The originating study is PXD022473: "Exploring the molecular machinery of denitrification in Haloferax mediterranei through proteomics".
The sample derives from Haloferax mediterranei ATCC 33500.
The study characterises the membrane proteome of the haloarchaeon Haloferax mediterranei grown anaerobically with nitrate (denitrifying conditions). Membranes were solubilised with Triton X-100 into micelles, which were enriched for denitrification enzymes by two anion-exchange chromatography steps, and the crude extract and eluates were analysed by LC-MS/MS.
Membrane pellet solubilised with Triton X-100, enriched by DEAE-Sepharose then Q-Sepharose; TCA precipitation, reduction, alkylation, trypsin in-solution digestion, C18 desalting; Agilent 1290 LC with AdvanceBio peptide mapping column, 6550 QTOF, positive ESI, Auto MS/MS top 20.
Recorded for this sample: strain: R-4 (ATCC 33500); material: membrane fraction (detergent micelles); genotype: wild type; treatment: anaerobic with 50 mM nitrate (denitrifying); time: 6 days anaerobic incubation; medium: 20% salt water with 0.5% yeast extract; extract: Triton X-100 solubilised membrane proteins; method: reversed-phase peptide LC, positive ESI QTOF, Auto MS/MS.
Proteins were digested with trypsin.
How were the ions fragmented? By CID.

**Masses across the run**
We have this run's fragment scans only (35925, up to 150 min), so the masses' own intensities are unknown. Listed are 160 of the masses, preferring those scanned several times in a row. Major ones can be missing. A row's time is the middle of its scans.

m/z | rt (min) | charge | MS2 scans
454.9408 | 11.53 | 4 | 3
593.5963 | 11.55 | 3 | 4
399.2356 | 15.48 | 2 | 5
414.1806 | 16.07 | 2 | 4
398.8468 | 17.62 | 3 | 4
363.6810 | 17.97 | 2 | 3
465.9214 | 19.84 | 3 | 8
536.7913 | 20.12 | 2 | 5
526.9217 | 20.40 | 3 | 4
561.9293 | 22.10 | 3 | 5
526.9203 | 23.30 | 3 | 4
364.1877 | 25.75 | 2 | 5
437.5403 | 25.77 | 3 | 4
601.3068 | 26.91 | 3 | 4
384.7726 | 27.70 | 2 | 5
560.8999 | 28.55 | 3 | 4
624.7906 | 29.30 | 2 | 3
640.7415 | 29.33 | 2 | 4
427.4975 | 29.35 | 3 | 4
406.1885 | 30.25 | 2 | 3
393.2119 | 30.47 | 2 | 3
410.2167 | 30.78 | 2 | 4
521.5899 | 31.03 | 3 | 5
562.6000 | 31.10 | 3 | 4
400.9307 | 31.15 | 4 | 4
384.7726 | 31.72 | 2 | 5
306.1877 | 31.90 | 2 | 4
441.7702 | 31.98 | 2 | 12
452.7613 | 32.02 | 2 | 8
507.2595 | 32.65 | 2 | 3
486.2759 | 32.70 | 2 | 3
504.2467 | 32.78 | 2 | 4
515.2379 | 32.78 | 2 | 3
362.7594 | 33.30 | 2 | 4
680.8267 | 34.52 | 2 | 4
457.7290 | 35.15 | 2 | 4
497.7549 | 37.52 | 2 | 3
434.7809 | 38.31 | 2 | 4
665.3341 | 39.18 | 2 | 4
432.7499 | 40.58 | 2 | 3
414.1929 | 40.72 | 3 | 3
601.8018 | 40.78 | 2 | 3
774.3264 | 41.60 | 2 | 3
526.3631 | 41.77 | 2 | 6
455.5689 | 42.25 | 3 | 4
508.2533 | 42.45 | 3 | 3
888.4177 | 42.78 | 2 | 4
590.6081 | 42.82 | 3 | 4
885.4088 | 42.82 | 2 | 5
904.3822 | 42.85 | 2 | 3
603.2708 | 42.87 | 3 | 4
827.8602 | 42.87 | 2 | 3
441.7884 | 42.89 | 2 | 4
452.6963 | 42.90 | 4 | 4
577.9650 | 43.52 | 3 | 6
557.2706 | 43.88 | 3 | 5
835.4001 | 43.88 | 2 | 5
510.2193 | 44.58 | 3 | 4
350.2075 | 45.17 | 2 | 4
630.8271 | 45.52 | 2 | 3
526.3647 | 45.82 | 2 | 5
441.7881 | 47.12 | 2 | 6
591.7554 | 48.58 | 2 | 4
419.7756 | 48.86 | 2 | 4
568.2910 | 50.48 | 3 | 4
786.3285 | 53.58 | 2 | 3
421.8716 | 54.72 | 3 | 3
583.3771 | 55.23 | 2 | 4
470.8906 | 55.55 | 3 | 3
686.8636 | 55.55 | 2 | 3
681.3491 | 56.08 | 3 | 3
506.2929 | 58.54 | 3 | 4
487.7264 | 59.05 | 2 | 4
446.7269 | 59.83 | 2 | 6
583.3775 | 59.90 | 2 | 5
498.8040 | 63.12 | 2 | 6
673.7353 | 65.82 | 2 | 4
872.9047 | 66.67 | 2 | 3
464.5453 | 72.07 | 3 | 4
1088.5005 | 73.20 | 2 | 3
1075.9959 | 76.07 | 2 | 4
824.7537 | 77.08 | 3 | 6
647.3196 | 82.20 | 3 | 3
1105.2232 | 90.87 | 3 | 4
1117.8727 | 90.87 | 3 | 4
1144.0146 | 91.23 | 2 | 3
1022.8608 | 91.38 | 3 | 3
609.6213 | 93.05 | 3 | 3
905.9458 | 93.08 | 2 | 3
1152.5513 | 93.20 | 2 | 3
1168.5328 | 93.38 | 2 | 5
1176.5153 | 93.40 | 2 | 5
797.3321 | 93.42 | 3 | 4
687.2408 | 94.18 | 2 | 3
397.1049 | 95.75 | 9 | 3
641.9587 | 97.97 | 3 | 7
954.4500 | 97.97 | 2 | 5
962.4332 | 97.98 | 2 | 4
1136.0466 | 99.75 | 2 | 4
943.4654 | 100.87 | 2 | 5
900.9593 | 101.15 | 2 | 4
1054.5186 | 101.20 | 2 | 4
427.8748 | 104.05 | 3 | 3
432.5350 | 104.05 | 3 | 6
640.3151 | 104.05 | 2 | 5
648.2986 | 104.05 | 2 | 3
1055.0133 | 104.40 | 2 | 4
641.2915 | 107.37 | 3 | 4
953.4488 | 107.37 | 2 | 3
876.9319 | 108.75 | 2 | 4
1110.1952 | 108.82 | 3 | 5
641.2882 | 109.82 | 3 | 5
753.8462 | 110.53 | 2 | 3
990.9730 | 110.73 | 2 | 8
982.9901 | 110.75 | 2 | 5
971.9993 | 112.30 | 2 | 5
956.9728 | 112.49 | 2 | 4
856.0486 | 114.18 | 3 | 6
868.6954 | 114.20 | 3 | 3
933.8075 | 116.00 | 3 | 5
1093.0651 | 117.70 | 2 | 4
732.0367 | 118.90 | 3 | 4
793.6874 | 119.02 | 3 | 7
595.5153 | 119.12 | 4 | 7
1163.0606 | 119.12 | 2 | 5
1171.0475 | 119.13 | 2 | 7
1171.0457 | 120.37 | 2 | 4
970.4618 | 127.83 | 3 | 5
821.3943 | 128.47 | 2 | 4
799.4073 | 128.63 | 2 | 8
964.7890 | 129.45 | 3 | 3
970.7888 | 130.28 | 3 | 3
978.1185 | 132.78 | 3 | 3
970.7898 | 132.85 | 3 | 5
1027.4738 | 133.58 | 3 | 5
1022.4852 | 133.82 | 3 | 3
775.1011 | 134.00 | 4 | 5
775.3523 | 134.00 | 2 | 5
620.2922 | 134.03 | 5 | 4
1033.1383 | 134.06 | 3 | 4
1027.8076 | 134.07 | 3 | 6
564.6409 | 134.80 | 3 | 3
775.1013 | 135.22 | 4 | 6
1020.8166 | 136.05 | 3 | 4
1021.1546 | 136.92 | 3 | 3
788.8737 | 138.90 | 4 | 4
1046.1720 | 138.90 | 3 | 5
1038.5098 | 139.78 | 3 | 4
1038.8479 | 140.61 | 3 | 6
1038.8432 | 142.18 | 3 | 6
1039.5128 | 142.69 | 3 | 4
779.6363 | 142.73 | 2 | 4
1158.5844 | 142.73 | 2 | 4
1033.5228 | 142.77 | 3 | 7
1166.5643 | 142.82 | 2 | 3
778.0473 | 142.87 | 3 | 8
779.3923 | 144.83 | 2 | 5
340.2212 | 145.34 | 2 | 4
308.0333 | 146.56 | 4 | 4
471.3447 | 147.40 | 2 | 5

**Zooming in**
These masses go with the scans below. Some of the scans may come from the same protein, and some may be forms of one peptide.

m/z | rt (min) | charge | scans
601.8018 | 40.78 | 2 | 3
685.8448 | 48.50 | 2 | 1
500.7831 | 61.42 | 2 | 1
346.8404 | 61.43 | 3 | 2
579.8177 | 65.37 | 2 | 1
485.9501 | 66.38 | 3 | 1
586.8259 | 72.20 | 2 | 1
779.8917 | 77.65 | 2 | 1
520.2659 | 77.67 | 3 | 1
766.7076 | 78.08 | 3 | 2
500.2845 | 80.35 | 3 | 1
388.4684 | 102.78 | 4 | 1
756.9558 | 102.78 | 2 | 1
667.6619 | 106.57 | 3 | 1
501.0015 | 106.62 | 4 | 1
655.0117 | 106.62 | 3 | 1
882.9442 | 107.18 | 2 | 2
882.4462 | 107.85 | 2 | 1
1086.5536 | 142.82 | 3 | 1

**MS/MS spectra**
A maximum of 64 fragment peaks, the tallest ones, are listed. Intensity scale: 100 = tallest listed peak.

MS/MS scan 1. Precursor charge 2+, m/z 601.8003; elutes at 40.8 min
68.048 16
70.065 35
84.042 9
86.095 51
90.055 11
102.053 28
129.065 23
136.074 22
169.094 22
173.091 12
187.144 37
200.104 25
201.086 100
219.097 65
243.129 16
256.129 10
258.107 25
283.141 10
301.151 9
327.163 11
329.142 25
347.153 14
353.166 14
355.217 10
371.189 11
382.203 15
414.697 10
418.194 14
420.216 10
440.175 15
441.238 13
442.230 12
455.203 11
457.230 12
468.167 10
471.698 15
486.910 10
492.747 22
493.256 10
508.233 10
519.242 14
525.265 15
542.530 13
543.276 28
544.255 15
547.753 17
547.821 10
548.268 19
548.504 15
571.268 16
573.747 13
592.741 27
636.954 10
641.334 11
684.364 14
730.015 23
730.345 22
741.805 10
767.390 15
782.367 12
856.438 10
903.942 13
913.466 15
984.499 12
Interpretation: IEQAELTAGAEA (prob. 99%)
Peak identities:
68.048 16 unknown
70.065 35 unknown
84.042 9 unknown
86.095 51 L/I immonium
90.055 11 y1
102.053 28 unknown
129.065 23 unknown
136.074 22 unknown
169.094 22 unknown
173.091 12 unknown
187.144 37 unknown
200.104 25 internal AGA
201.086 100 y2-H2O
219.097 65 y2
243.129 16 unknown
256.129 10 unknown
258.107 25 internal GAE
283.141 10 unknown
301.151 9 internal TAGA
327.163 11 unknown
329.142 25 y4-H2O
347.153 14 y4
353.166 14 unknown
355.217 10 unknown
371.189 11 b3
382.203 15 unknown
414.697 10 unknown
418.194 14 y5
420.216 10 unknown
440.175 15 unknown
441.238 13 unknown
442.230 12 b4
455.203 11 unknown
457.230 12 unknown
468.167 10 unknown
471.698 15 unknown
486.910 10 unknown
492.747 22 unknown
493.256 10 unknown
508.233 10 unknown
519.242 14 y6
525.265 15 unknown
542.530 13 unknown
543.276 28 a5
544.255 15 unknown
547.753 17 unknown
547.821 10 unknown
548.268 19 unknown
548.504 15 unknown
571.268 16 b5
573.747 13 unknown
592.741 27 unknown
636.954 10 unknown
641.334 11 unknown
684.364 14 b6
730.015 23 unknown
730.345 22 unknown
741.805 10 unknown
767.390 15 b7-H2O
782.367 12 unknown
856.438 10 b8
903.942 13 unknown
913.466 15 b9
984.499 12 b10

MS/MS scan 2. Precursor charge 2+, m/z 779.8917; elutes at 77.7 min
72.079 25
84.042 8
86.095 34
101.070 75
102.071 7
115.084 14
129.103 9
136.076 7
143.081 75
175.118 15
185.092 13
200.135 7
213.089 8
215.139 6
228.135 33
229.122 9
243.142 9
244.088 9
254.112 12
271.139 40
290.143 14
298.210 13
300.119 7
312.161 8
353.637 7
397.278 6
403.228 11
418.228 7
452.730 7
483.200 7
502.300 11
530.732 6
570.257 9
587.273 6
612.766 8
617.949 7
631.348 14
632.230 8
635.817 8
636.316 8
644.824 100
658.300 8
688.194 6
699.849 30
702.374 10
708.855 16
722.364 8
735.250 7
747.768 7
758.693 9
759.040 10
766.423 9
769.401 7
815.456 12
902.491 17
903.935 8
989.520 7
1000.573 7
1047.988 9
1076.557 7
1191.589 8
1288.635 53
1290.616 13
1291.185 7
Interpretation: (+43.01)-VQPDSSSLAEVLDR (prob. 80%)
Peak identities:
72.079 25 V immonium
84.042 8 unknown
86.095 34 L/I immonium
101.070 75 Q immonium
102.071 7 unknown
115.084 14 a1
129.103 9 unknown
136.076 7 unknown
143.081 75 b1
175.118 15 y1
185.092 13 unknown
200.135 7 unknown
213.089 8 unknown
215.139 6 unknown
228.135 33 unknown
229.122 9 unknown
243.142 9 a2
244.088 9 unknown
254.112 12 b2-NH3
271.139 40 b2
290.143 14 y2
298.210 13 unknown
300.119 7 internal PDS
312.161 8 unknown
353.637 7 unknown
397.278 6 unknown
403.228 11 y3
418.228 7 unknown
452.730 7 unknown
483.200 7 unknown
502.300 11 y4
530.732 6 unknown
570.257 9 b5
587.273 6 unknown
612.766 8 unknown
617.949 7 unknown
631.348 14 y5
632.230 8 unknown
635.817 8 y12-H2O++
636.316 8 y12-NH3++
644.824 100 y12++
658.300 8 unknown
688.194 6 unknown
699.849 30 y13-H2O++
702.374 10 y6
708.855 16 y13++
722.364 8 unknown
735.250 7 unknown
747.768 7 unknown
758.693 9 unknown
759.040 10 unknown
766.423 9 unknown
769.401 7 unknown
815.456 12 y7
902.491 17 y8
903.935 8 unknown
989.520 7 y9
1000.573 7 unknown
1047.988 9 unknown
1076.557 7 y10
1191.589 8 y11
1288.635 53 y12
1290.616 13 unknown
1291.185 7 unknown

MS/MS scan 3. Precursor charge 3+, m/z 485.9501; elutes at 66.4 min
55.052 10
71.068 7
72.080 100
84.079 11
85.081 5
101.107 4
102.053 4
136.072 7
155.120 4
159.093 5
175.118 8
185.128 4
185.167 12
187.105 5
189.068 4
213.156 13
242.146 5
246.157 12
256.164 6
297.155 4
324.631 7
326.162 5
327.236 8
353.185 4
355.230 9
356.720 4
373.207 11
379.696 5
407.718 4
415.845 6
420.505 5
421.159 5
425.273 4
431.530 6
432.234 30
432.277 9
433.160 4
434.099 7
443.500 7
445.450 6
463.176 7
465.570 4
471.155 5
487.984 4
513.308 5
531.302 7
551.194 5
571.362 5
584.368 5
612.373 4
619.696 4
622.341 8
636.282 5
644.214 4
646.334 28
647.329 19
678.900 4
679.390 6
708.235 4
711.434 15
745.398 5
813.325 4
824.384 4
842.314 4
Interpretation: VLDKGVVVDVWAR (prob. 99%)
Peak identities:
55.052 10 unknown
71.068 7 unknown
72.080 100 V immonium
84.079 11 K-NH3 immonium
85.081 5 unknown
101.107 4 K immonium
102.053 4 unknown
136.072 7 unknown
155.120 4 unknown
159.093 5 W immonium
175.118 8 y1
185.128 4 unknown
185.167 12 a2
187.105 5 unknown
189.068 4 unknown
213.156 13 b2
242.146 5 unknown
246.157 12 y2
256.164 6 internal GVV
297.155 4 unknown
324.631 7 unknown
326.162 5 unknown
327.236 8 unknown
353.185 4 unknown
355.230 9 unknown
356.720 4 unknown
373.207 11 y6++
379.696 5 unknown
407.718 4 unknown
415.845 6 unknown
420.505 5 unknown
421.159 5 unknown
425.273 4 unknown
431.530 6 unknown
432.234 30 y3
432.277 9 unknown
433.160 4 unknown
434.099 7 unknown
443.500 7 unknown
445.450 6 unknown
463.176 7 unknown
465.570 4 unknown
471.155 5 unknown
487.984 4 unknown
513.308 5 b5
531.302 7 y4
551.194 5 unknown
571.362 5 unknown
584.368 5 unknown
612.373 4 b6
619.696 4 unknown
622.341 8 y11++
636.282 5 unknown
644.214 4 unknown
646.334 28 y5
647.329 19 unknown
678.900 4 unknown
679.390 6 unknown
708.235 4 unknown
711.434 15 b7
745.398 5 y6
813.325 4 unknown
824.384 4 unknown
842.314 4 unknown

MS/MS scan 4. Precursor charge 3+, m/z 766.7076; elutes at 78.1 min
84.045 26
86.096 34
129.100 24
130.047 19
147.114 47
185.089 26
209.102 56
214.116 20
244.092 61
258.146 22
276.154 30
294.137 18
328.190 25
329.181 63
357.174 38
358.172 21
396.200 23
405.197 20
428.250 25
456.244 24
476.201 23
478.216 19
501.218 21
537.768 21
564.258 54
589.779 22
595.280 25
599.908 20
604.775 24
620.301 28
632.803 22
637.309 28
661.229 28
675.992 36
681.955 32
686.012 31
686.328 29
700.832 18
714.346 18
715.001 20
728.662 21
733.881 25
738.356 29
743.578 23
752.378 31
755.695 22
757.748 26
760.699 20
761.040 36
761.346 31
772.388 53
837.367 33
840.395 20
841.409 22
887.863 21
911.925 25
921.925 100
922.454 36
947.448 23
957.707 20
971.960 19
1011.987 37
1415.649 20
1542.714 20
Interpretation: none found

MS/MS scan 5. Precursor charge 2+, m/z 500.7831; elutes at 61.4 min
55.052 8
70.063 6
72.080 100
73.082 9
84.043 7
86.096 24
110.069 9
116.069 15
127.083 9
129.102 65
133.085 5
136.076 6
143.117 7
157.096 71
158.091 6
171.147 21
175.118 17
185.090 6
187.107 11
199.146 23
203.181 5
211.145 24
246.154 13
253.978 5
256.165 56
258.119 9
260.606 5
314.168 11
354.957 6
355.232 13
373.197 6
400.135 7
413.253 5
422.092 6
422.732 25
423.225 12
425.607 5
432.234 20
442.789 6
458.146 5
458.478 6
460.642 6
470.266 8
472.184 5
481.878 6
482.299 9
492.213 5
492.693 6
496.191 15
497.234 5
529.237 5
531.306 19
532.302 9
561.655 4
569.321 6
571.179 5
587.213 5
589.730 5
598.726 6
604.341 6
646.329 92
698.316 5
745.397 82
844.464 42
Compared with scan 3, this peptide measures about 455.28 Da lighter. Shared peaks include scan 3's y1, y2, y3, y4, y5 and y6. Shifted by that mass: scan 3's b6 to 157.096 (b2 here), b7 to 256.165 (b3 here).
Interpretation: GVVVDVWAR (prob. 99%)
Peak identities:
55.052 8 unknown
70.063 6 unknown
72.080 100 V immonium
73.082 9 V immonium isotope
84.043 7 unknown
86.096 24 unknown
110.069 9 unknown
116.069 15 unknown
127.083 9 unknown
129.102 65 a2
133.085 5 unknown
136.076 6 unknown
143.117 7 unknown
157.096 71 b2
158.091 6 y1-NH3
171.147 21 unknown
175.118 17 y1
185.090 6 unknown
187.107 11 unknown
199.146 23 unknown
203.181 5 unknown
211.145 24 unknown
246.154 13 y2
253.978 5 unknown
256.165 56 b3
258.119 9 unknown
260.606 5 unknown
314.168 11 internal VVD
354.957 6 unknown
355.232 13 b4
373.197 6 y6++
400.135 7 unknown
413.253 5 unknown
422.092 6 unknown
422.732 25 y7++
423.225 12 unknown
425.607 5 unknown
432.234 20 y3
442.789 6 unknown
458.146 5 unknown
458.478 6 unknown
460.642 6 unknown
470.266 8 b5
472.184 5 unknown
481.878 6 unknown
482.299 9 unknown
492.213 5 unknown
492.693 6 unknown
496.191 15 unknown
497.234 5 unknown
529.237 5 unknown
531.306 19 y4
532.302 9 unknown
561.655 4 unknown
569.321 6 b6
571.179 5 unknown
587.213 5 unknown
589.730 5 unknown
598.726 6 unknown
604.341 6 unknown
646.329 92 y5
698.316 5 unknown
745.397 82 y6
844.464 42 y7

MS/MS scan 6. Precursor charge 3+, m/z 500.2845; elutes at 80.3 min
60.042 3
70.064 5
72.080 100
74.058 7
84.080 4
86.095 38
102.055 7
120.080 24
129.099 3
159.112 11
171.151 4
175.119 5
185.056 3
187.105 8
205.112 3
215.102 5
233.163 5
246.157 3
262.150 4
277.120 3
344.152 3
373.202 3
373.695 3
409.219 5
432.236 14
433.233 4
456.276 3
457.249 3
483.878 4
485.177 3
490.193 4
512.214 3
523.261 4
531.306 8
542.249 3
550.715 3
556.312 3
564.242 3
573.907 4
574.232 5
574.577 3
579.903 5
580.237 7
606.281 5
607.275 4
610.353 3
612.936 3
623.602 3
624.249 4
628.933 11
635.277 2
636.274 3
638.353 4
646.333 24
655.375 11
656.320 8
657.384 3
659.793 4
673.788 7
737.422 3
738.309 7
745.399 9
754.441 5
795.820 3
Compared with scan 3, the neutral mass is about 43.00 Da heavier. Recurring here: that scan's y1, y2, y3, y4, y5, y6 and y6++. Shifted by that mass: scan 3's b5 to 556.312, b6 to 655.375, b7 to 754.441.
Interpretation: (+43.01)-VLDKGVVVDVWAR (prob. 65%) / VLDK(+43.01)GVVVDVWAR (prob. 20%)
The peaks do not settle the modification site.
Peak identities (best match):
60.042 3 unknown
70.064 5 unknown
72.080 100 V immonium
74.058 7 unknown
84.080 4 K-NH3 immonium
86.095 38 L/I immonium
102.055 7 unknown
120.080 24 unknown
129.099 3 unknown
159.112 11 unknown
171.151 4 unknown
175.119 5 y1
185.056 3 unknown
187.105 8 unknown
205.112 3 unknown
215.102 5 internal VD
233.163 5 unknown
246.157 3 y2
262.150 4 unknown
277.120 3 unknown
344.152 3 unknown
373.202 3 y6++
373.695 3 unknown
409.219 5 unknown
432.236 14 y3
433.233 4 unknown
456.276 3 unknown
457.249 3 unknown
483.878 4 unknown
485.177 3 unknown
490.193 4 unknown
512.214 3 unknown
523.261 4 unknown
531.306 8 y4
542.249 3 unknown
550.715 3 unknown
556.312 3 b5
564.242 3 unknown
573.907 4 unknown
574.232 5 unknown
574.577 3 unknown
579.903 5 unknown
580.237 7 unknown
606.281 5 unknown
607.275 4 unknown
610.353 3 unknown
612.936 3 unknown
623.602 3 unknown
624.249 4 unknown
628.933 11 unknown
635.277 2 unknown
636.274 3 unknown
638.353 4 b6-NH3
646.333 24 y5
655.375 11 b6
656.320 8 unknown
657.384 3 unknown
659.793 4 unknown
673.788 7 unknown
737.422 3 b7-NH3
738.309 7 unknown
745.399 9 y6
754.441 5 b7
795.820 3 unknown

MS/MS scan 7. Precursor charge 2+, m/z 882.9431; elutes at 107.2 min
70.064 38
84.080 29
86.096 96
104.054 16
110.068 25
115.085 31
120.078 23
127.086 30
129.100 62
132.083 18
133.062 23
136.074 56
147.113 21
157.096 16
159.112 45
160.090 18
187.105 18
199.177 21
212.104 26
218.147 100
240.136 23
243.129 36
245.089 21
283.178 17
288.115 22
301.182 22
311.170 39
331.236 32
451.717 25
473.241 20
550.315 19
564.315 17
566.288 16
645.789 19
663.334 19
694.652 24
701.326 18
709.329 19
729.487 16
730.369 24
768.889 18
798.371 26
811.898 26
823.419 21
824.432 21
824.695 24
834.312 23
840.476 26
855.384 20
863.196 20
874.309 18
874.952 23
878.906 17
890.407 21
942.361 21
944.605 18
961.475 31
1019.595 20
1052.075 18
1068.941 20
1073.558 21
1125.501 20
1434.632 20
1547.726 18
Interpretation: AASVDTFLHYAEEIAK (prob. 50%)
Peak identities:
70.064 38 unknown
84.080 29 K-NH3 immonium
86.096 96 L/I immonium
104.054 16 unknown
110.068 25 H immonium
115.085 31 a2
120.078 23 F immonium
127.086 30 unknown
129.100 62 y1-H2O
132.083 18 unknown
133.062 23 unknown
136.074 56 Y immonium
147.113 21 y1
157.096 16 unknown
159.112 45 unknown
160.090 18 unknown
187.105 18 unknown
199.177 21 unknown
212.104 26 b3-H2O
218.147 100 y2
240.136 23 unknown
243.129 36 unknown
245.089 21 unknown
283.178 17 unknown
288.115 22 unknown
301.182 22 unknown
311.170 39 b4-H2O
331.236 32 y3
451.717 25 unknown
473.241 20 unknown
550.315 19 unknown
564.315 17 unknown
566.288 16 unknown
645.789 19 unknown
663.334 19 unknown
694.652 24 unknown
701.326 18 unknown
709.329 19 unknown
729.487 16 unknown
730.369 24 unknown
768.889 18 unknown
798.371 26 unknown
811.898 26 y14++
823.419 21 y7
824.432 21 unknown
824.695 24 unknown
834.312 23 unknown
840.476 26 unknown
855.384 20 unknown
863.196 20 unknown
874.309 18 unknown
874.952 23 unknown
878.906 17 unknown
890.407 21 unknown
942.361 21 unknown
944.605 18 unknown
961.475 31 unknown
1019.595 20 unknown
1052.075 18 unknown
1068.941 20 unknown
1073.558 21 y9
1125.501 20 unknown
1434.632 20 b13
1547.726 18 b14

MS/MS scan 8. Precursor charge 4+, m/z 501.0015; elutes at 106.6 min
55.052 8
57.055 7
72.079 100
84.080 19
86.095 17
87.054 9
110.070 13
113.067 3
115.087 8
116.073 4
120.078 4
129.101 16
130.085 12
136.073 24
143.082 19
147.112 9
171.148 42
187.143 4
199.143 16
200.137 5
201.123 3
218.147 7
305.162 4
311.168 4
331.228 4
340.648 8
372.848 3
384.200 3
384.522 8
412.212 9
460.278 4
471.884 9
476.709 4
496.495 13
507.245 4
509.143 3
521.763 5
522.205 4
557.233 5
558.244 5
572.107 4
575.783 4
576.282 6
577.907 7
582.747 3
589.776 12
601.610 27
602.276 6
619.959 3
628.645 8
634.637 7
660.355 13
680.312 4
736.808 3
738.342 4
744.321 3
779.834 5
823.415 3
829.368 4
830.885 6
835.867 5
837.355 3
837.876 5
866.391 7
Interpretation: VVAASVDTFLHYAEEIAK with a potassium ion in place of a proton (+37.956 Da) (unlocalised) (prob. 90%)
Peak identities:
55.052 8 unknown
57.055 7 unknown
72.079 100 V immonium
84.080 19 K-NH3 immonium
86.095 17 L/I immonium
87.054 9 unknown
110.070 13 H immonium
113.067 3 unknown
115.087 8 internal AA-CO
116.073 4 unknown
120.078 4 F immonium
129.101 16 y1-H2O
130.085 12 y1-NH3
136.073 24 Y immonium
143.082 19 internal AA
147.112 9 y1
171.148 42 a2
187.143 4 unknown
199.143 16 b2
200.137 5 y2-H2O
201.123 3 y2-NH3
218.147 7 y2
305.162 4 unknown
311.168 4 unknown
331.228 4 y3
340.648 8 unknown
372.848 3 unknown
384.200 3 unknown
384.522 8 unknown
412.212 9 y7++
460.278 4 y4
471.884 9 unknown
476.709 4 unknown
496.495 13 precursor-H2O++++
507.245 4 unknown
509.143 3 unknown
521.763 5 unknown
522.205 4 unknown
557.233 5 unknown
558.244 5 unknown
572.107 4 unknown
575.783 4 unknown
576.282 6 unknown
577.907 7 unknown
582.747 3 unknown
589.776 12 b11++
601.610 27 y16+++
602.276 6 unknown
619.959 3 unknown
628.645 8 unknown
634.637 7 y17+++
660.355 13 y6
680.312 4 b7
736.808 3 unknown
738.342 4 unknown
744.321 3 unknown
779.834 5 unknown
823.415 3 y7
829.368 4 unknown
830.885 6 y14++
835.867 5 b15++
837.355 3 unknown
837.876 5 unknown
866.391 7 y15++

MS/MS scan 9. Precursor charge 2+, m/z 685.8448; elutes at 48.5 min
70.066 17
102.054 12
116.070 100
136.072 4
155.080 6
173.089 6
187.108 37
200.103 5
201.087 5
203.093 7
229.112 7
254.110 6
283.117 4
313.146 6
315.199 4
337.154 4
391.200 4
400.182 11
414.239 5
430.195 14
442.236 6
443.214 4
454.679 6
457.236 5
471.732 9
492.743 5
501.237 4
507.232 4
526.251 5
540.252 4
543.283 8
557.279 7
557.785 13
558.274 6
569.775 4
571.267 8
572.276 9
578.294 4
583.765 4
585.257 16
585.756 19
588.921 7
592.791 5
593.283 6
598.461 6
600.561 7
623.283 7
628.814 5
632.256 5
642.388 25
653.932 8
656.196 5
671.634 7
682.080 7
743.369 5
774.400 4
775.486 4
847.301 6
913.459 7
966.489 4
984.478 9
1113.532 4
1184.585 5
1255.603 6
Compared with scan 1, the neutral mass is about 168.09 Da heavier. Recurring here: that scan's b4, b5, b9 and b10.
Interpretation: IEQAELTAGAEAAP (prob. 85%)
Peak identities:
70.066 17 P immonium
102.054 12 E immonium
116.070 100 y1
136.072 4 unknown
155.080 6 unknown
173.089 6 unknown
187.108 37 y2
200.103 5 internal AGA
201.087 5 unknown
203.093 7 unknown
229.112 7 unknown
254.110 6 unknown
283.117 4 unknown
313.146 6 unknown
315.199 4 unknown
337.154 4 unknown
391.200 4 unknown
400.182 11 unknown
414.239 5 unknown
430.195 14 unknown
442.236 6 b4
443.214 4 unknown
454.679 6 unknown
457.236 5 unknown
471.732 9 unknown
492.743 5 unknown
501.237 4 unknown
507.232 4 unknown
526.251 5 unknown
540.252 4 unknown
543.283 8 unknown
557.279 7 unknown
557.785 13 unknown
558.274 6 unknown
569.775 4 unknown
571.267 8 b5
572.276 9 unknown
578.294 4 unknown
583.765 4 unknown
585.257 16 unknown
585.756 19 unknown
588.921 7 unknown
592.791 5 unknown
593.283 6 unknown
598.461 6 unknown
600.561 7 unknown
623.283 7 unknown
628.814 5 unknown
632.256 5 unknown
642.388 25 unknown
653.932 8 unknown
656.196 5 unknown
671.634 7 unknown
682.080 7 unknown
743.369 5 unknown
774.400 4 unknown
775.486 4 unknown
847.301 6 unknown
913.459 7 b9
966.489 4 b10-H2O
984.478 9 b10
1113.532 4 b11
1184.585 5 b12
1255.603 6 b13

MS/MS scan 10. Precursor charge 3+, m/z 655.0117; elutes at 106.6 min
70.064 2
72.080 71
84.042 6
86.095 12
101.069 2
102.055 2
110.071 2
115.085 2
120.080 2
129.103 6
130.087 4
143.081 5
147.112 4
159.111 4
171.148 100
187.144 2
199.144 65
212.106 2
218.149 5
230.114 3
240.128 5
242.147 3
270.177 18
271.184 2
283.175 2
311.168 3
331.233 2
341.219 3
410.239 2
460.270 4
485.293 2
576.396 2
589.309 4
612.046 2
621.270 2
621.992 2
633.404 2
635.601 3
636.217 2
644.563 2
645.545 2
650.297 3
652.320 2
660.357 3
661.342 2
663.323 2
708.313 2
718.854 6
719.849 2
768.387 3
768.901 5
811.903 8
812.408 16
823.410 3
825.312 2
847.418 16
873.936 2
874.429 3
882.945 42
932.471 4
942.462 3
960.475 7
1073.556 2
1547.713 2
Against scan 8, this peptide measures about 37.96 Da lighter. Shared peaks include scan 8's b2, y1, y2, y3, y4, y6 and y7. Shifted by that mass, divided by the ion's charge: that scan's y14++ to 811.903, y15++ to 847.418.
Interpretation: VVAASVDTFLHYAEEIAK (prob. 99%)
Peak identities:
70.064 2 unknown
72.080 71 V immonium
84.042 6 unknown
86.095 12 L/I immonium
101.069 2 unknown
102.055 2 E immonium
110.071 2 H immonium
115.085 2 internal AA-CO
120.080 2 F immonium
129.103 6 y1-H2O
130.087 4 y1-NH3
143.081 5 internal AA
147.112 4 y1
159.111 4 unknown
171.148 100 a2
187.144 2 unknown
199.144 65 b2
212.106 2 unknown
218.149 5 y2
230.114 3 internal AAS
240.128 5 unknown
242.147 3 internal VAA
270.177 18 b3
271.184 2 unknown
283.175 2 unknown
311.168 3 unknown
331.233 2 y3
341.219 3 b4
410.239 2 b5-H2O
460.270 4 y4
485.293 2 unknown
576.396 2 unknown
589.309 4 y5
612.046 2 unknown
621.270 2 unknown
621.992 2 unknown
633.404 2 unknown
635.601 3 unknown
636.217 2 unknown
644.563 2 unknown
645.545 2 unknown
650.297 3 unknown
652.320 2 unknown
660.357 3 y6
661.342 2 y11++
663.323 2 unknown
708.313 2 unknown
718.854 6 y12++
719.849 2 unknown
768.387 3 y13++
768.901 5 unknown
811.903 8 y14++
812.408 16 y14++ isotope
823.410 3 y7
825.312 2 unknown
847.418 16 y15++
873.936 2 y16-H2O++
874.429 3 y16-NH3++
882.945 42 y16++
932.471 4 y17++
942.462 3 y8-H2O
960.475 7 y8
1073.556 2 y9
1547.713 2 unknown

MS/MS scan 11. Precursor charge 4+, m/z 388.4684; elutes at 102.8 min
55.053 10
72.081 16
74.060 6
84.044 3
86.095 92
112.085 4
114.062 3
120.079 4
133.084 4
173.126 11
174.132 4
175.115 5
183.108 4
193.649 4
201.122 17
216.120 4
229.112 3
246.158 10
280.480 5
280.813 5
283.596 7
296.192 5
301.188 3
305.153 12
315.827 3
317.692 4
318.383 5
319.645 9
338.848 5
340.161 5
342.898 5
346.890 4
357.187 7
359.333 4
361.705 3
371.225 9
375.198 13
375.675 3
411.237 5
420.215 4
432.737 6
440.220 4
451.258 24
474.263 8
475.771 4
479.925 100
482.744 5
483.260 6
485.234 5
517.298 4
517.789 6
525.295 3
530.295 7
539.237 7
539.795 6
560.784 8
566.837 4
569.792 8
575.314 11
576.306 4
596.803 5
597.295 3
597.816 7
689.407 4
Interpretation: ISLVGIEILTVEAR plus a calcium ion in place of two protons (+37.947 Da), site not determined (prob. 40%)
Peak identities:
55.053 10 unknown
72.081 16 V immonium
74.060 6 T immonium
84.044 3 E-H2O immonium
86.095 92 L/I immonium
112.085 4 R-NH3 immonium
114.062 3 unknown
120.079 4 unknown
133.084 4 unknown
173.126 11 a2
174.132 4 unknown
175.115 5 unknown
183.108 4 unknown
193.649 4 unknown
201.122 17 b2
216.120 4 unknown
229.112 3 unknown
246.158 10 y2
280.480 5 unknown
280.813 5 unknown
283.596 7 unknown
296.192 5 b3-H2O
301.188 3 unknown
305.153 12 unknown
315.827 3 unknown
317.692 4 unknown
318.383 5 unknown
319.645 9 unknown
338.848 5 unknown
340.161 5 unknown
342.898 5 unknown
346.890 4 unknown
357.187 7 y3-H2O
359.333 4 unknown
361.705 3 unknown
371.225 9 unknown
375.198 13 y3
375.675 3 unknown
411.237 5 unknown
420.215 4 unknown
432.737 6 unknown
440.220 4 unknown
451.258 24 unknown
474.263 8 y4
475.771 4 unknown
479.925 100 unknown
482.744 5 unknown
483.260 6 unknown
485.234 5 unknown
517.298 4 unknown
517.789 6 unknown
525.295 3 unknown
530.295 7 unknown
539.237 7 unknown
539.795 6 unknown
560.784 8 y10-H2O++
566.837 4 unknown
569.792 8 y10++
575.314 11 y5
576.306 4 unknown
596.803 5 unknown
597.295 3 unknown
597.816 7 unknown
689.407 4 unknown

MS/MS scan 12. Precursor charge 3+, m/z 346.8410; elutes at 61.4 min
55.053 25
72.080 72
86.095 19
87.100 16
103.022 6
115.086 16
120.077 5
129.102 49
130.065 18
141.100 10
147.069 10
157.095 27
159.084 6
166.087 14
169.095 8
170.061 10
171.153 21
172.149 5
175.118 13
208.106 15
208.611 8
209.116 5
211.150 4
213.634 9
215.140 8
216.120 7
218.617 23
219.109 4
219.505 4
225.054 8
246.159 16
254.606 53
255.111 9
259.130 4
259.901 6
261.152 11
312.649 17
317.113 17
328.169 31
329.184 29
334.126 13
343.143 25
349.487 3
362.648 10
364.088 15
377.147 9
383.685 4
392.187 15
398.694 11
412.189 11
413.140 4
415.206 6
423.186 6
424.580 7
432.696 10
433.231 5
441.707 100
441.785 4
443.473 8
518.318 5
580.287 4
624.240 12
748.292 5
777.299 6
Interpretation: unidentified

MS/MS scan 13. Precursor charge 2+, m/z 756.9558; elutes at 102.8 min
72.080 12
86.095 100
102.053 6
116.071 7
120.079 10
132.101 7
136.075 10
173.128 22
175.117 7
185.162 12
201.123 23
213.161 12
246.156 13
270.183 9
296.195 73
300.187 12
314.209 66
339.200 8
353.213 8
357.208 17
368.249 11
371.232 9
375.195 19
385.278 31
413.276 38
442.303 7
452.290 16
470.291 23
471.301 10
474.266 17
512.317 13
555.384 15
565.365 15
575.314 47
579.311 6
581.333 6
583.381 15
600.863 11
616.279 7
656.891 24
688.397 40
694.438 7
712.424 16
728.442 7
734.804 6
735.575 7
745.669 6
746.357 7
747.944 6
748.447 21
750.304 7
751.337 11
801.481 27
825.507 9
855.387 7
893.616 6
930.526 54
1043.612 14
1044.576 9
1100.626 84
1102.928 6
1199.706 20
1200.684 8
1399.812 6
Interpretation: ISLVGIEILTVEAR (prob. 99%)
Peak identities:
72.080 12 V immonium
86.095 100 L/I immonium
102.053 6 unknown
116.071 7 unknown
120.079 10 unknown
132.101 7 unknown
136.075 10 unknown
173.128 22 a2
175.117 7 y1
185.162 12 unknown
201.123 23 b2
213.161 12 internal LV
246.156 13 y2
270.183 9 internal LVG
296.195 73 b3-H2O
300.187 12 unknown
314.209 66 b3
339.200 8 unknown
353.213 8 unknown
357.208 17 unknown
368.249 11 unknown
371.232 9 unknown
375.195 19 y3
385.278 31 a4
413.276 38 b4
442.303 7 a5
452.290 16 b5-H2O
470.291 23 b5
471.301 10 unknown
474.266 17 y4
512.317 13 unknown
555.384 15 a6
565.365 15 b6-H2O
575.314 47 y5
579.311 6 unknown
581.333 6 unknown
583.381 15 b6
600.863 11 unknown
616.279 7 unknown
656.891 24 y12++
688.397 40 y6
694.438 7 unknown
712.424 16 b7
728.442 7 unknown
734.804 6 unknown
735.575 7 unknown
745.669 6 unknown
746.357 7 unknown
747.944 6 precursor-H2O++
748.447 21 precursor-NH3++
750.304 7 unknown
751.337 11 unknown
801.481 27 y7
825.507 9 b8
855.387 7 unknown
893.616 6 unknown
930.526 54 y8
1043.612 14 y9
1044.576 9 unknown
1100.626 84 y10
1102.928 6 unknown
1199.706 20 y11
1200.684 8 unknown
1399.812 6 y13

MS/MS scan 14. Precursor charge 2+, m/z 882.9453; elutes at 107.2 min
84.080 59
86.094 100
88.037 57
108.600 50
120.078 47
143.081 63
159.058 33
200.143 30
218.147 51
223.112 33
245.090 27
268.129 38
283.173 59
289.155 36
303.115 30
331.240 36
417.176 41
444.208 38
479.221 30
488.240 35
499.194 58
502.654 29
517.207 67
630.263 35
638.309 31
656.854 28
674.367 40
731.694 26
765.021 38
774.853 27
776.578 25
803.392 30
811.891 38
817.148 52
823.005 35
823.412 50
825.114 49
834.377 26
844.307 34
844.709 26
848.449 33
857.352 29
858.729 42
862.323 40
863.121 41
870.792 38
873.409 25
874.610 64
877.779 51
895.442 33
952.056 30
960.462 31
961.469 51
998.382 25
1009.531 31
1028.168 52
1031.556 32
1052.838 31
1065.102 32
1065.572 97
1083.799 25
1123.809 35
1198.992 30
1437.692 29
Interpretation: AASVDTFLHYAEEIAK (prob. 30%)
Peak identities:
84.080 59 K-NH3 immonium
86.094 100 L/I immonium
88.037 57 D immonium
108.600 50 unknown
120.078 47 F immonium
143.081 63 b2
159.058 33 unknown
200.143 30 unknown
218.147 51 y2
223.112 33 unknown
245.090 27 unknown
268.129 38 unknown
283.173 59 unknown
289.155 36 unknown
303.115 30 unknown
331.240 36 y3
417.176 41 unknown
444.208 38 b5
479.221 30 unknown
488.240 35 unknown
499.194 58 unknown
502.654 29 unknown
517.207 67 unknown
630.263 35 unknown
638.309 31 unknown
656.854 28 unknown
674.367 40 unknown
731.694 26 unknown
765.021 38 unknown
774.853 27 unknown
776.578 25 unknown
803.392 30 y14-NH3++
811.891 38 y14++
817.148 52 unknown
823.005 35 unknown
823.412 50 y7
825.114 49 unknown
834.377 26 unknown
844.307 34 unknown
844.709 26 unknown
848.449 33 unknown
857.352 29 unknown
858.729 42 unknown
862.323 40 unknown
863.121 41 unknown
870.792 38 unknown
873.409 25 unknown
874.610 64 unknown
877.779 51 unknown
895.442 33 unknown
952.056 30 unknown
960.462 31 y8
961.469 51 unknown
998.382 25 unknown
1009.531 31 unknown
1028.168 52 unknown
1031.556 32 unknown
1052.838 31 unknown
1065.102 32 unknown
1065.572 97 unknown
1083.799 25 unknown
1123.809 35 unknown
1198.992 30 unknown
1437.692 29 unknown

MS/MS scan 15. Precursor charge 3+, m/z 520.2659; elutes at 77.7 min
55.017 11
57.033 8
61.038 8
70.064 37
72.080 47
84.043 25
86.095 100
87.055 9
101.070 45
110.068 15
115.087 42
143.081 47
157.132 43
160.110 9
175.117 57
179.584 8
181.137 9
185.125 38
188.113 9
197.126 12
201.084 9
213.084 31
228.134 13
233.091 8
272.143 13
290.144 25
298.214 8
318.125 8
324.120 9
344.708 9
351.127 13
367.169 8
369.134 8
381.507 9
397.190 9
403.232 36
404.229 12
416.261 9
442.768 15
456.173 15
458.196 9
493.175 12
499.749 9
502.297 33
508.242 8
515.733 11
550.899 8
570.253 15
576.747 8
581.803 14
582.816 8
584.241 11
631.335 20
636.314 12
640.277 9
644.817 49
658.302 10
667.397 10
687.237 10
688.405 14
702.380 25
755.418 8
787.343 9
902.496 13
Interpretation: (+43.01)-VQPDSSSLAEVLDR (prob. 85%)
Peak identities:
55.017 11 unknown
57.033 8 unknown
61.038 8 unknown
70.064 37 P immonium
72.080 47 V immonium
84.043 25 E-H2O immonium
86.095 100 L/I immonium
87.055 9 unknown
101.070 45 Q immonium
110.068 15 unknown
115.087 42 a1
143.081 47 b1
157.132 43 unknown
160.110 9 unknown
175.117 57 y1
179.584 8 unknown
181.137 9 unknown
185.125 38 unknown
188.113 9 unknown
197.126 12 unknown
201.084 9 internal AE
213.084 31 internal PD
228.134 13 unknown
233.091 8 unknown
272.143 13 unknown
290.144 25 y2
298.214 8 unknown
318.125 8 unknown
324.120 9 unknown
344.708 9 unknown
351.127 13 unknown
367.169 8 unknown
369.134 8 unknown
381.507 9 unknown
397.190 9 unknown
403.232 36 y3
404.229 12 unknown
416.261 9 unknown
442.768 15 unknown
456.173 15 unknown
458.196 9 unknown
493.175 12 unknown
499.749 9 unknown
502.297 33 y4
508.242 8 unknown
515.733 11 unknown
550.899 8 unknown
570.253 15 b5
576.747 8 unknown
581.803 14 unknown
582.816 8 unknown
584.241 11 unknown
631.335 20 y5
636.314 12 y12-NH3++
640.277 9 unknown
644.817 49 y12++
658.302 10 unknown
667.397 10 unknown
687.237 10 unknown
688.405 14 unknown
702.380 25 y6
755.418 8 unknown
787.343 9 unknown
902.496 13 y8

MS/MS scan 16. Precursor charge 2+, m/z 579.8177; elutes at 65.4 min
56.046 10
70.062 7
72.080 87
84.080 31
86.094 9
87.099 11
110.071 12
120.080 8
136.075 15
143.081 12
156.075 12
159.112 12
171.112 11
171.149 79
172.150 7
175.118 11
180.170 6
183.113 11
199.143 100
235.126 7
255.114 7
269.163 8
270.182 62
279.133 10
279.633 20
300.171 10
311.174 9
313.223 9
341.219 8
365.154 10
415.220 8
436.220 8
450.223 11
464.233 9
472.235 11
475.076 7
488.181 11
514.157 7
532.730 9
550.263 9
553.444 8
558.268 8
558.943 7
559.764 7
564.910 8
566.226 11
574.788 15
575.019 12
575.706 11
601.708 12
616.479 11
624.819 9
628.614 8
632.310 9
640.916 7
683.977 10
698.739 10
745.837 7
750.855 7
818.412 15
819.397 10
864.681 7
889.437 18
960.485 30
Relative to scan 10, this peptide measures about 804.39 Da lighter. Shared peaks include scan 10's b2, b3 and b4. Moved by the same mass: scan 10's y9 to 269.163 (y2 here).
Interpretation: VVAASVDTFLH (prob. 90%)
Peak identities:
56.046 10 unknown
70.062 7 unknown
72.080 87 V immonium
84.080 31 unknown
86.094 9 L/I immonium
87.099 11 unknown
110.071 12 H immonium
120.080 8 F immonium
136.075 15 unknown
143.081 12 internal AA
156.075 12 y1
159.112 12 unknown
171.112 11 internal VA
171.149 79 a2
172.150 7 unknown
175.118 11 unknown
180.170 6 unknown
183.113 11 unknown
199.143 100 b2
235.126 7 unknown
255.114 7 unknown
269.163 8 y2
270.182 62 b3
279.133 10 unknown
279.633 20 unknown
300.171 10 unknown
311.174 9 unknown
313.223 9 a4
341.219 8 b4
365.154 10 unknown
415.220 8 unknown
436.220 8 y8-H2O++
450.223 11 unknown
464.233 9 unknown
472.235 11 unknown
475.076 7 unknown
488.181 11 unknown
514.157 7 unknown
532.730 9 unknown
550.263 9 unknown
553.444 8 unknown
558.268 8 unknown
558.943 7 unknown
559.764 7 unknown
564.910 8 unknown
566.226 11 unknown
574.788 15 unknown
575.019 12 unknown
575.706 11 unknown
601.708 12 unknown
616.479 11 unknown
624.819 9 unknown
628.614 8 unknown
632.310 9 y5
640.916 7 unknown
683.977 10 unknown
698.739 10 unknown
745.837 7 unknown
750.855 7 unknown
818.412 15 y7
819.397 10 unknown
864.681 7 unknown
889.437 18 y8
960.485 30 y9

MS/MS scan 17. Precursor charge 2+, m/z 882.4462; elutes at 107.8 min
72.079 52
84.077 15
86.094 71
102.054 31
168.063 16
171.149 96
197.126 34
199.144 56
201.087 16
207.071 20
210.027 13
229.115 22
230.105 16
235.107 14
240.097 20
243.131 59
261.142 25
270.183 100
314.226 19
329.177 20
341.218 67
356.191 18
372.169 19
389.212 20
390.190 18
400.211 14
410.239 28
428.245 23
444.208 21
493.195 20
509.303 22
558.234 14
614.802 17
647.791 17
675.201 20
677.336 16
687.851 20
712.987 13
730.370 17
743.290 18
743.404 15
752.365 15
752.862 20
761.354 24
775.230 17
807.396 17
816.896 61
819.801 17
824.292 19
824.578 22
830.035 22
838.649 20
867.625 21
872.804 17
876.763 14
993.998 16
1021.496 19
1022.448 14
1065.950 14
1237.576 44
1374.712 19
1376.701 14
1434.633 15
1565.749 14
Relative to scan 10, this peptide measures about 199.14 Da lighter. Shared peaks include scan 10's b2, b3 and b4. Shifted by that mass: scan 10's y4 to 261.142 (y2 here), y8 to 761.354 (y6 here).
Interpretation: VVAASVDTFLHYAEEI (prob. 99%)
Peak identities:
72.079 52 V immonium
84.077 15 unknown
86.094 71 L/I immonium
102.054 31 E immonium
168.063 16 unknown
171.149 96 a2
197.126 34 unknown
199.144 56 b2
201.087 16 internal AE
207.071 20 unknown
210.027 13 unknown
229.115 22 unknown
230.105 16 unknown
235.107 14 internal YA
240.097 20 unknown
243.131 59 y2-H2O
261.142 25 y2
270.183 100 b3
314.226 19 unknown
329.177 20 unknown
341.218 67 b4
356.191 18 unknown
372.169 19 y3-H2O
389.212 20 unknown
390.190 18 y3
400.211 14 unknown
410.239 28 b5-H2O
428.245 23 b5
444.208 21 unknown
493.195 20 internal YAEE
509.303 22 b6-H2O
558.234 14 unknown
614.802 17 unknown
647.791 17 unknown
675.201 20 unknown
677.336 16 unknown
687.851 20 b13++
712.987 13 unknown
730.370 17 unknown
743.290 18 unknown
743.404 15 b8
752.365 15 b14++
752.862 20 b14++ isotope
761.354 24 y6
775.230 17 unknown
807.396 17 unknown
816.896 61 b15++
819.801 17 unknown
824.292 19 unknown
824.578 22 unknown
830.035 22 unknown
838.649 20 unknown
867.625 21 unknown
872.804 17 unknown
876.763 14 unknown
993.998 16 unknown
1021.496 19 y8
1022.448 14 unknown
1065.950 14 unknown
1237.576 44 y10
1374.712 19 b13
1376.701 14 unknown
1434.633 15 unknown
1565.749 14 y14

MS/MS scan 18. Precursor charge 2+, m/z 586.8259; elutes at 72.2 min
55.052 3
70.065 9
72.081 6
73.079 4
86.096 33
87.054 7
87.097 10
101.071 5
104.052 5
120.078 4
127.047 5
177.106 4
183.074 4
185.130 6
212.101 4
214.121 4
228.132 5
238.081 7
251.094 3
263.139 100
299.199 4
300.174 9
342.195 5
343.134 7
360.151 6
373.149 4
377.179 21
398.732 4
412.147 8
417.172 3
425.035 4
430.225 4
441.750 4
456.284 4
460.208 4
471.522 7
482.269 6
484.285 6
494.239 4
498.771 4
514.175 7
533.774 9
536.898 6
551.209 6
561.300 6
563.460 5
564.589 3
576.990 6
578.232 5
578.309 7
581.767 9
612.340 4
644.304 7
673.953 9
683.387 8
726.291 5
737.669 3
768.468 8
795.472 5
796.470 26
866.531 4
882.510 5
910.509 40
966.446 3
Interpretation: not identified

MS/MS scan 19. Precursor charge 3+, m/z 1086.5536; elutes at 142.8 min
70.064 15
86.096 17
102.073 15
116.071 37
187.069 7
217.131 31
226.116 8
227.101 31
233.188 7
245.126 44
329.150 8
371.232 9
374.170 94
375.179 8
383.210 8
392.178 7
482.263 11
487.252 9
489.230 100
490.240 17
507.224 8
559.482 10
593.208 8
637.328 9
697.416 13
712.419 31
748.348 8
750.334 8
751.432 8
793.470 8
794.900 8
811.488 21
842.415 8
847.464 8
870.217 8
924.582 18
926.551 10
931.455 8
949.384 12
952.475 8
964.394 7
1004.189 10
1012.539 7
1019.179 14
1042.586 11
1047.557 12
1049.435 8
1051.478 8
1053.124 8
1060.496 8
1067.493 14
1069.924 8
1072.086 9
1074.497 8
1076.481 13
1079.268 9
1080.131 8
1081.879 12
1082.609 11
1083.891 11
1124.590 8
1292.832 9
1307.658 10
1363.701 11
Interpretation: no reliable match

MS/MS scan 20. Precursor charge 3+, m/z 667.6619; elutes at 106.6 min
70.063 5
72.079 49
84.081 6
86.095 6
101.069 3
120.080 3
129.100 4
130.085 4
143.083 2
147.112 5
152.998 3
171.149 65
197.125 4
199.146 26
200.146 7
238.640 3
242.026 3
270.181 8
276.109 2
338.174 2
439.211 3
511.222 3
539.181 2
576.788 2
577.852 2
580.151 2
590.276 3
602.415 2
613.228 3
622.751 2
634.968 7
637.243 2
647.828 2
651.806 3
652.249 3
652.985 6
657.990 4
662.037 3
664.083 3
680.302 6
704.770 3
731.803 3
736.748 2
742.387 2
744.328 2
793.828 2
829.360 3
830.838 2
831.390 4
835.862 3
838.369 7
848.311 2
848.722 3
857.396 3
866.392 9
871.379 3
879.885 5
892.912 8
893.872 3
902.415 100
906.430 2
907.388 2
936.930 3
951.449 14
Interpretation: unassigned

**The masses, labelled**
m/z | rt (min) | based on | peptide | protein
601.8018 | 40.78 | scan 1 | IEQAELTAGAEA | gvpA
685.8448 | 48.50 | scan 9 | IEQAELTAGAEAAP | gvpA
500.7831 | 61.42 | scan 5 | GVVVDVWAR | gvpA
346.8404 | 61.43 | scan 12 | unassigned | -
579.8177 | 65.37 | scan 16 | VVAASVDTFLH | gvpA
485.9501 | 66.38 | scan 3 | VLDKGVVVDVWAR | gvpA
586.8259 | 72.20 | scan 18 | unassigned | -
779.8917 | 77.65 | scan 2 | (+43.01)-VQPDSSSLAEVLDR (uncertain) | gvpA, if the peptide is right
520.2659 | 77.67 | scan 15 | (+43.01)-VQPDSSSLAEVLDR | gvpA
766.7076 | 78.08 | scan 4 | unassigned | -
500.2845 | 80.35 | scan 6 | (+43.01)-VLDKGVVVDVWAR (site uncertain) | gvpA
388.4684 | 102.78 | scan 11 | ISLVGIEILTVEAR + a calcium ion in place of two protons (+37.947 Da) (site open) (only a guess) | gvpA, if the peptide is right
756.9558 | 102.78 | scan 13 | ISLVGIEILTVEAR | gvpA
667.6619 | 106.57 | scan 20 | unassigned | -
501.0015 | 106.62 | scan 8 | VVAASVDTFLHYAEEIAK plus a potassium ion in place of a proton (+37.956 Da), site not determined | gvpA
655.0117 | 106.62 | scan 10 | VVAASVDTFLHYAEEIAK | gvpA
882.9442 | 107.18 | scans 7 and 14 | AASVDTFLHYAEEIAK (uncertain) | gvpA, if the peptide is right
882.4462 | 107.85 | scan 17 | VVAASVDTFLHYAEEI | gvpA
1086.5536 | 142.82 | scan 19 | unassigned | -

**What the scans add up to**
- Scans 1, 3, 5, 6, 8, 9, 10, 13, 15, 16 and 17: 9 peptides of Gas vesicle protein A (gvpA, P23761). These scans cover residues 2-74 of its 78 residues. Scans 2, 7, 11 and 14 may belong here too.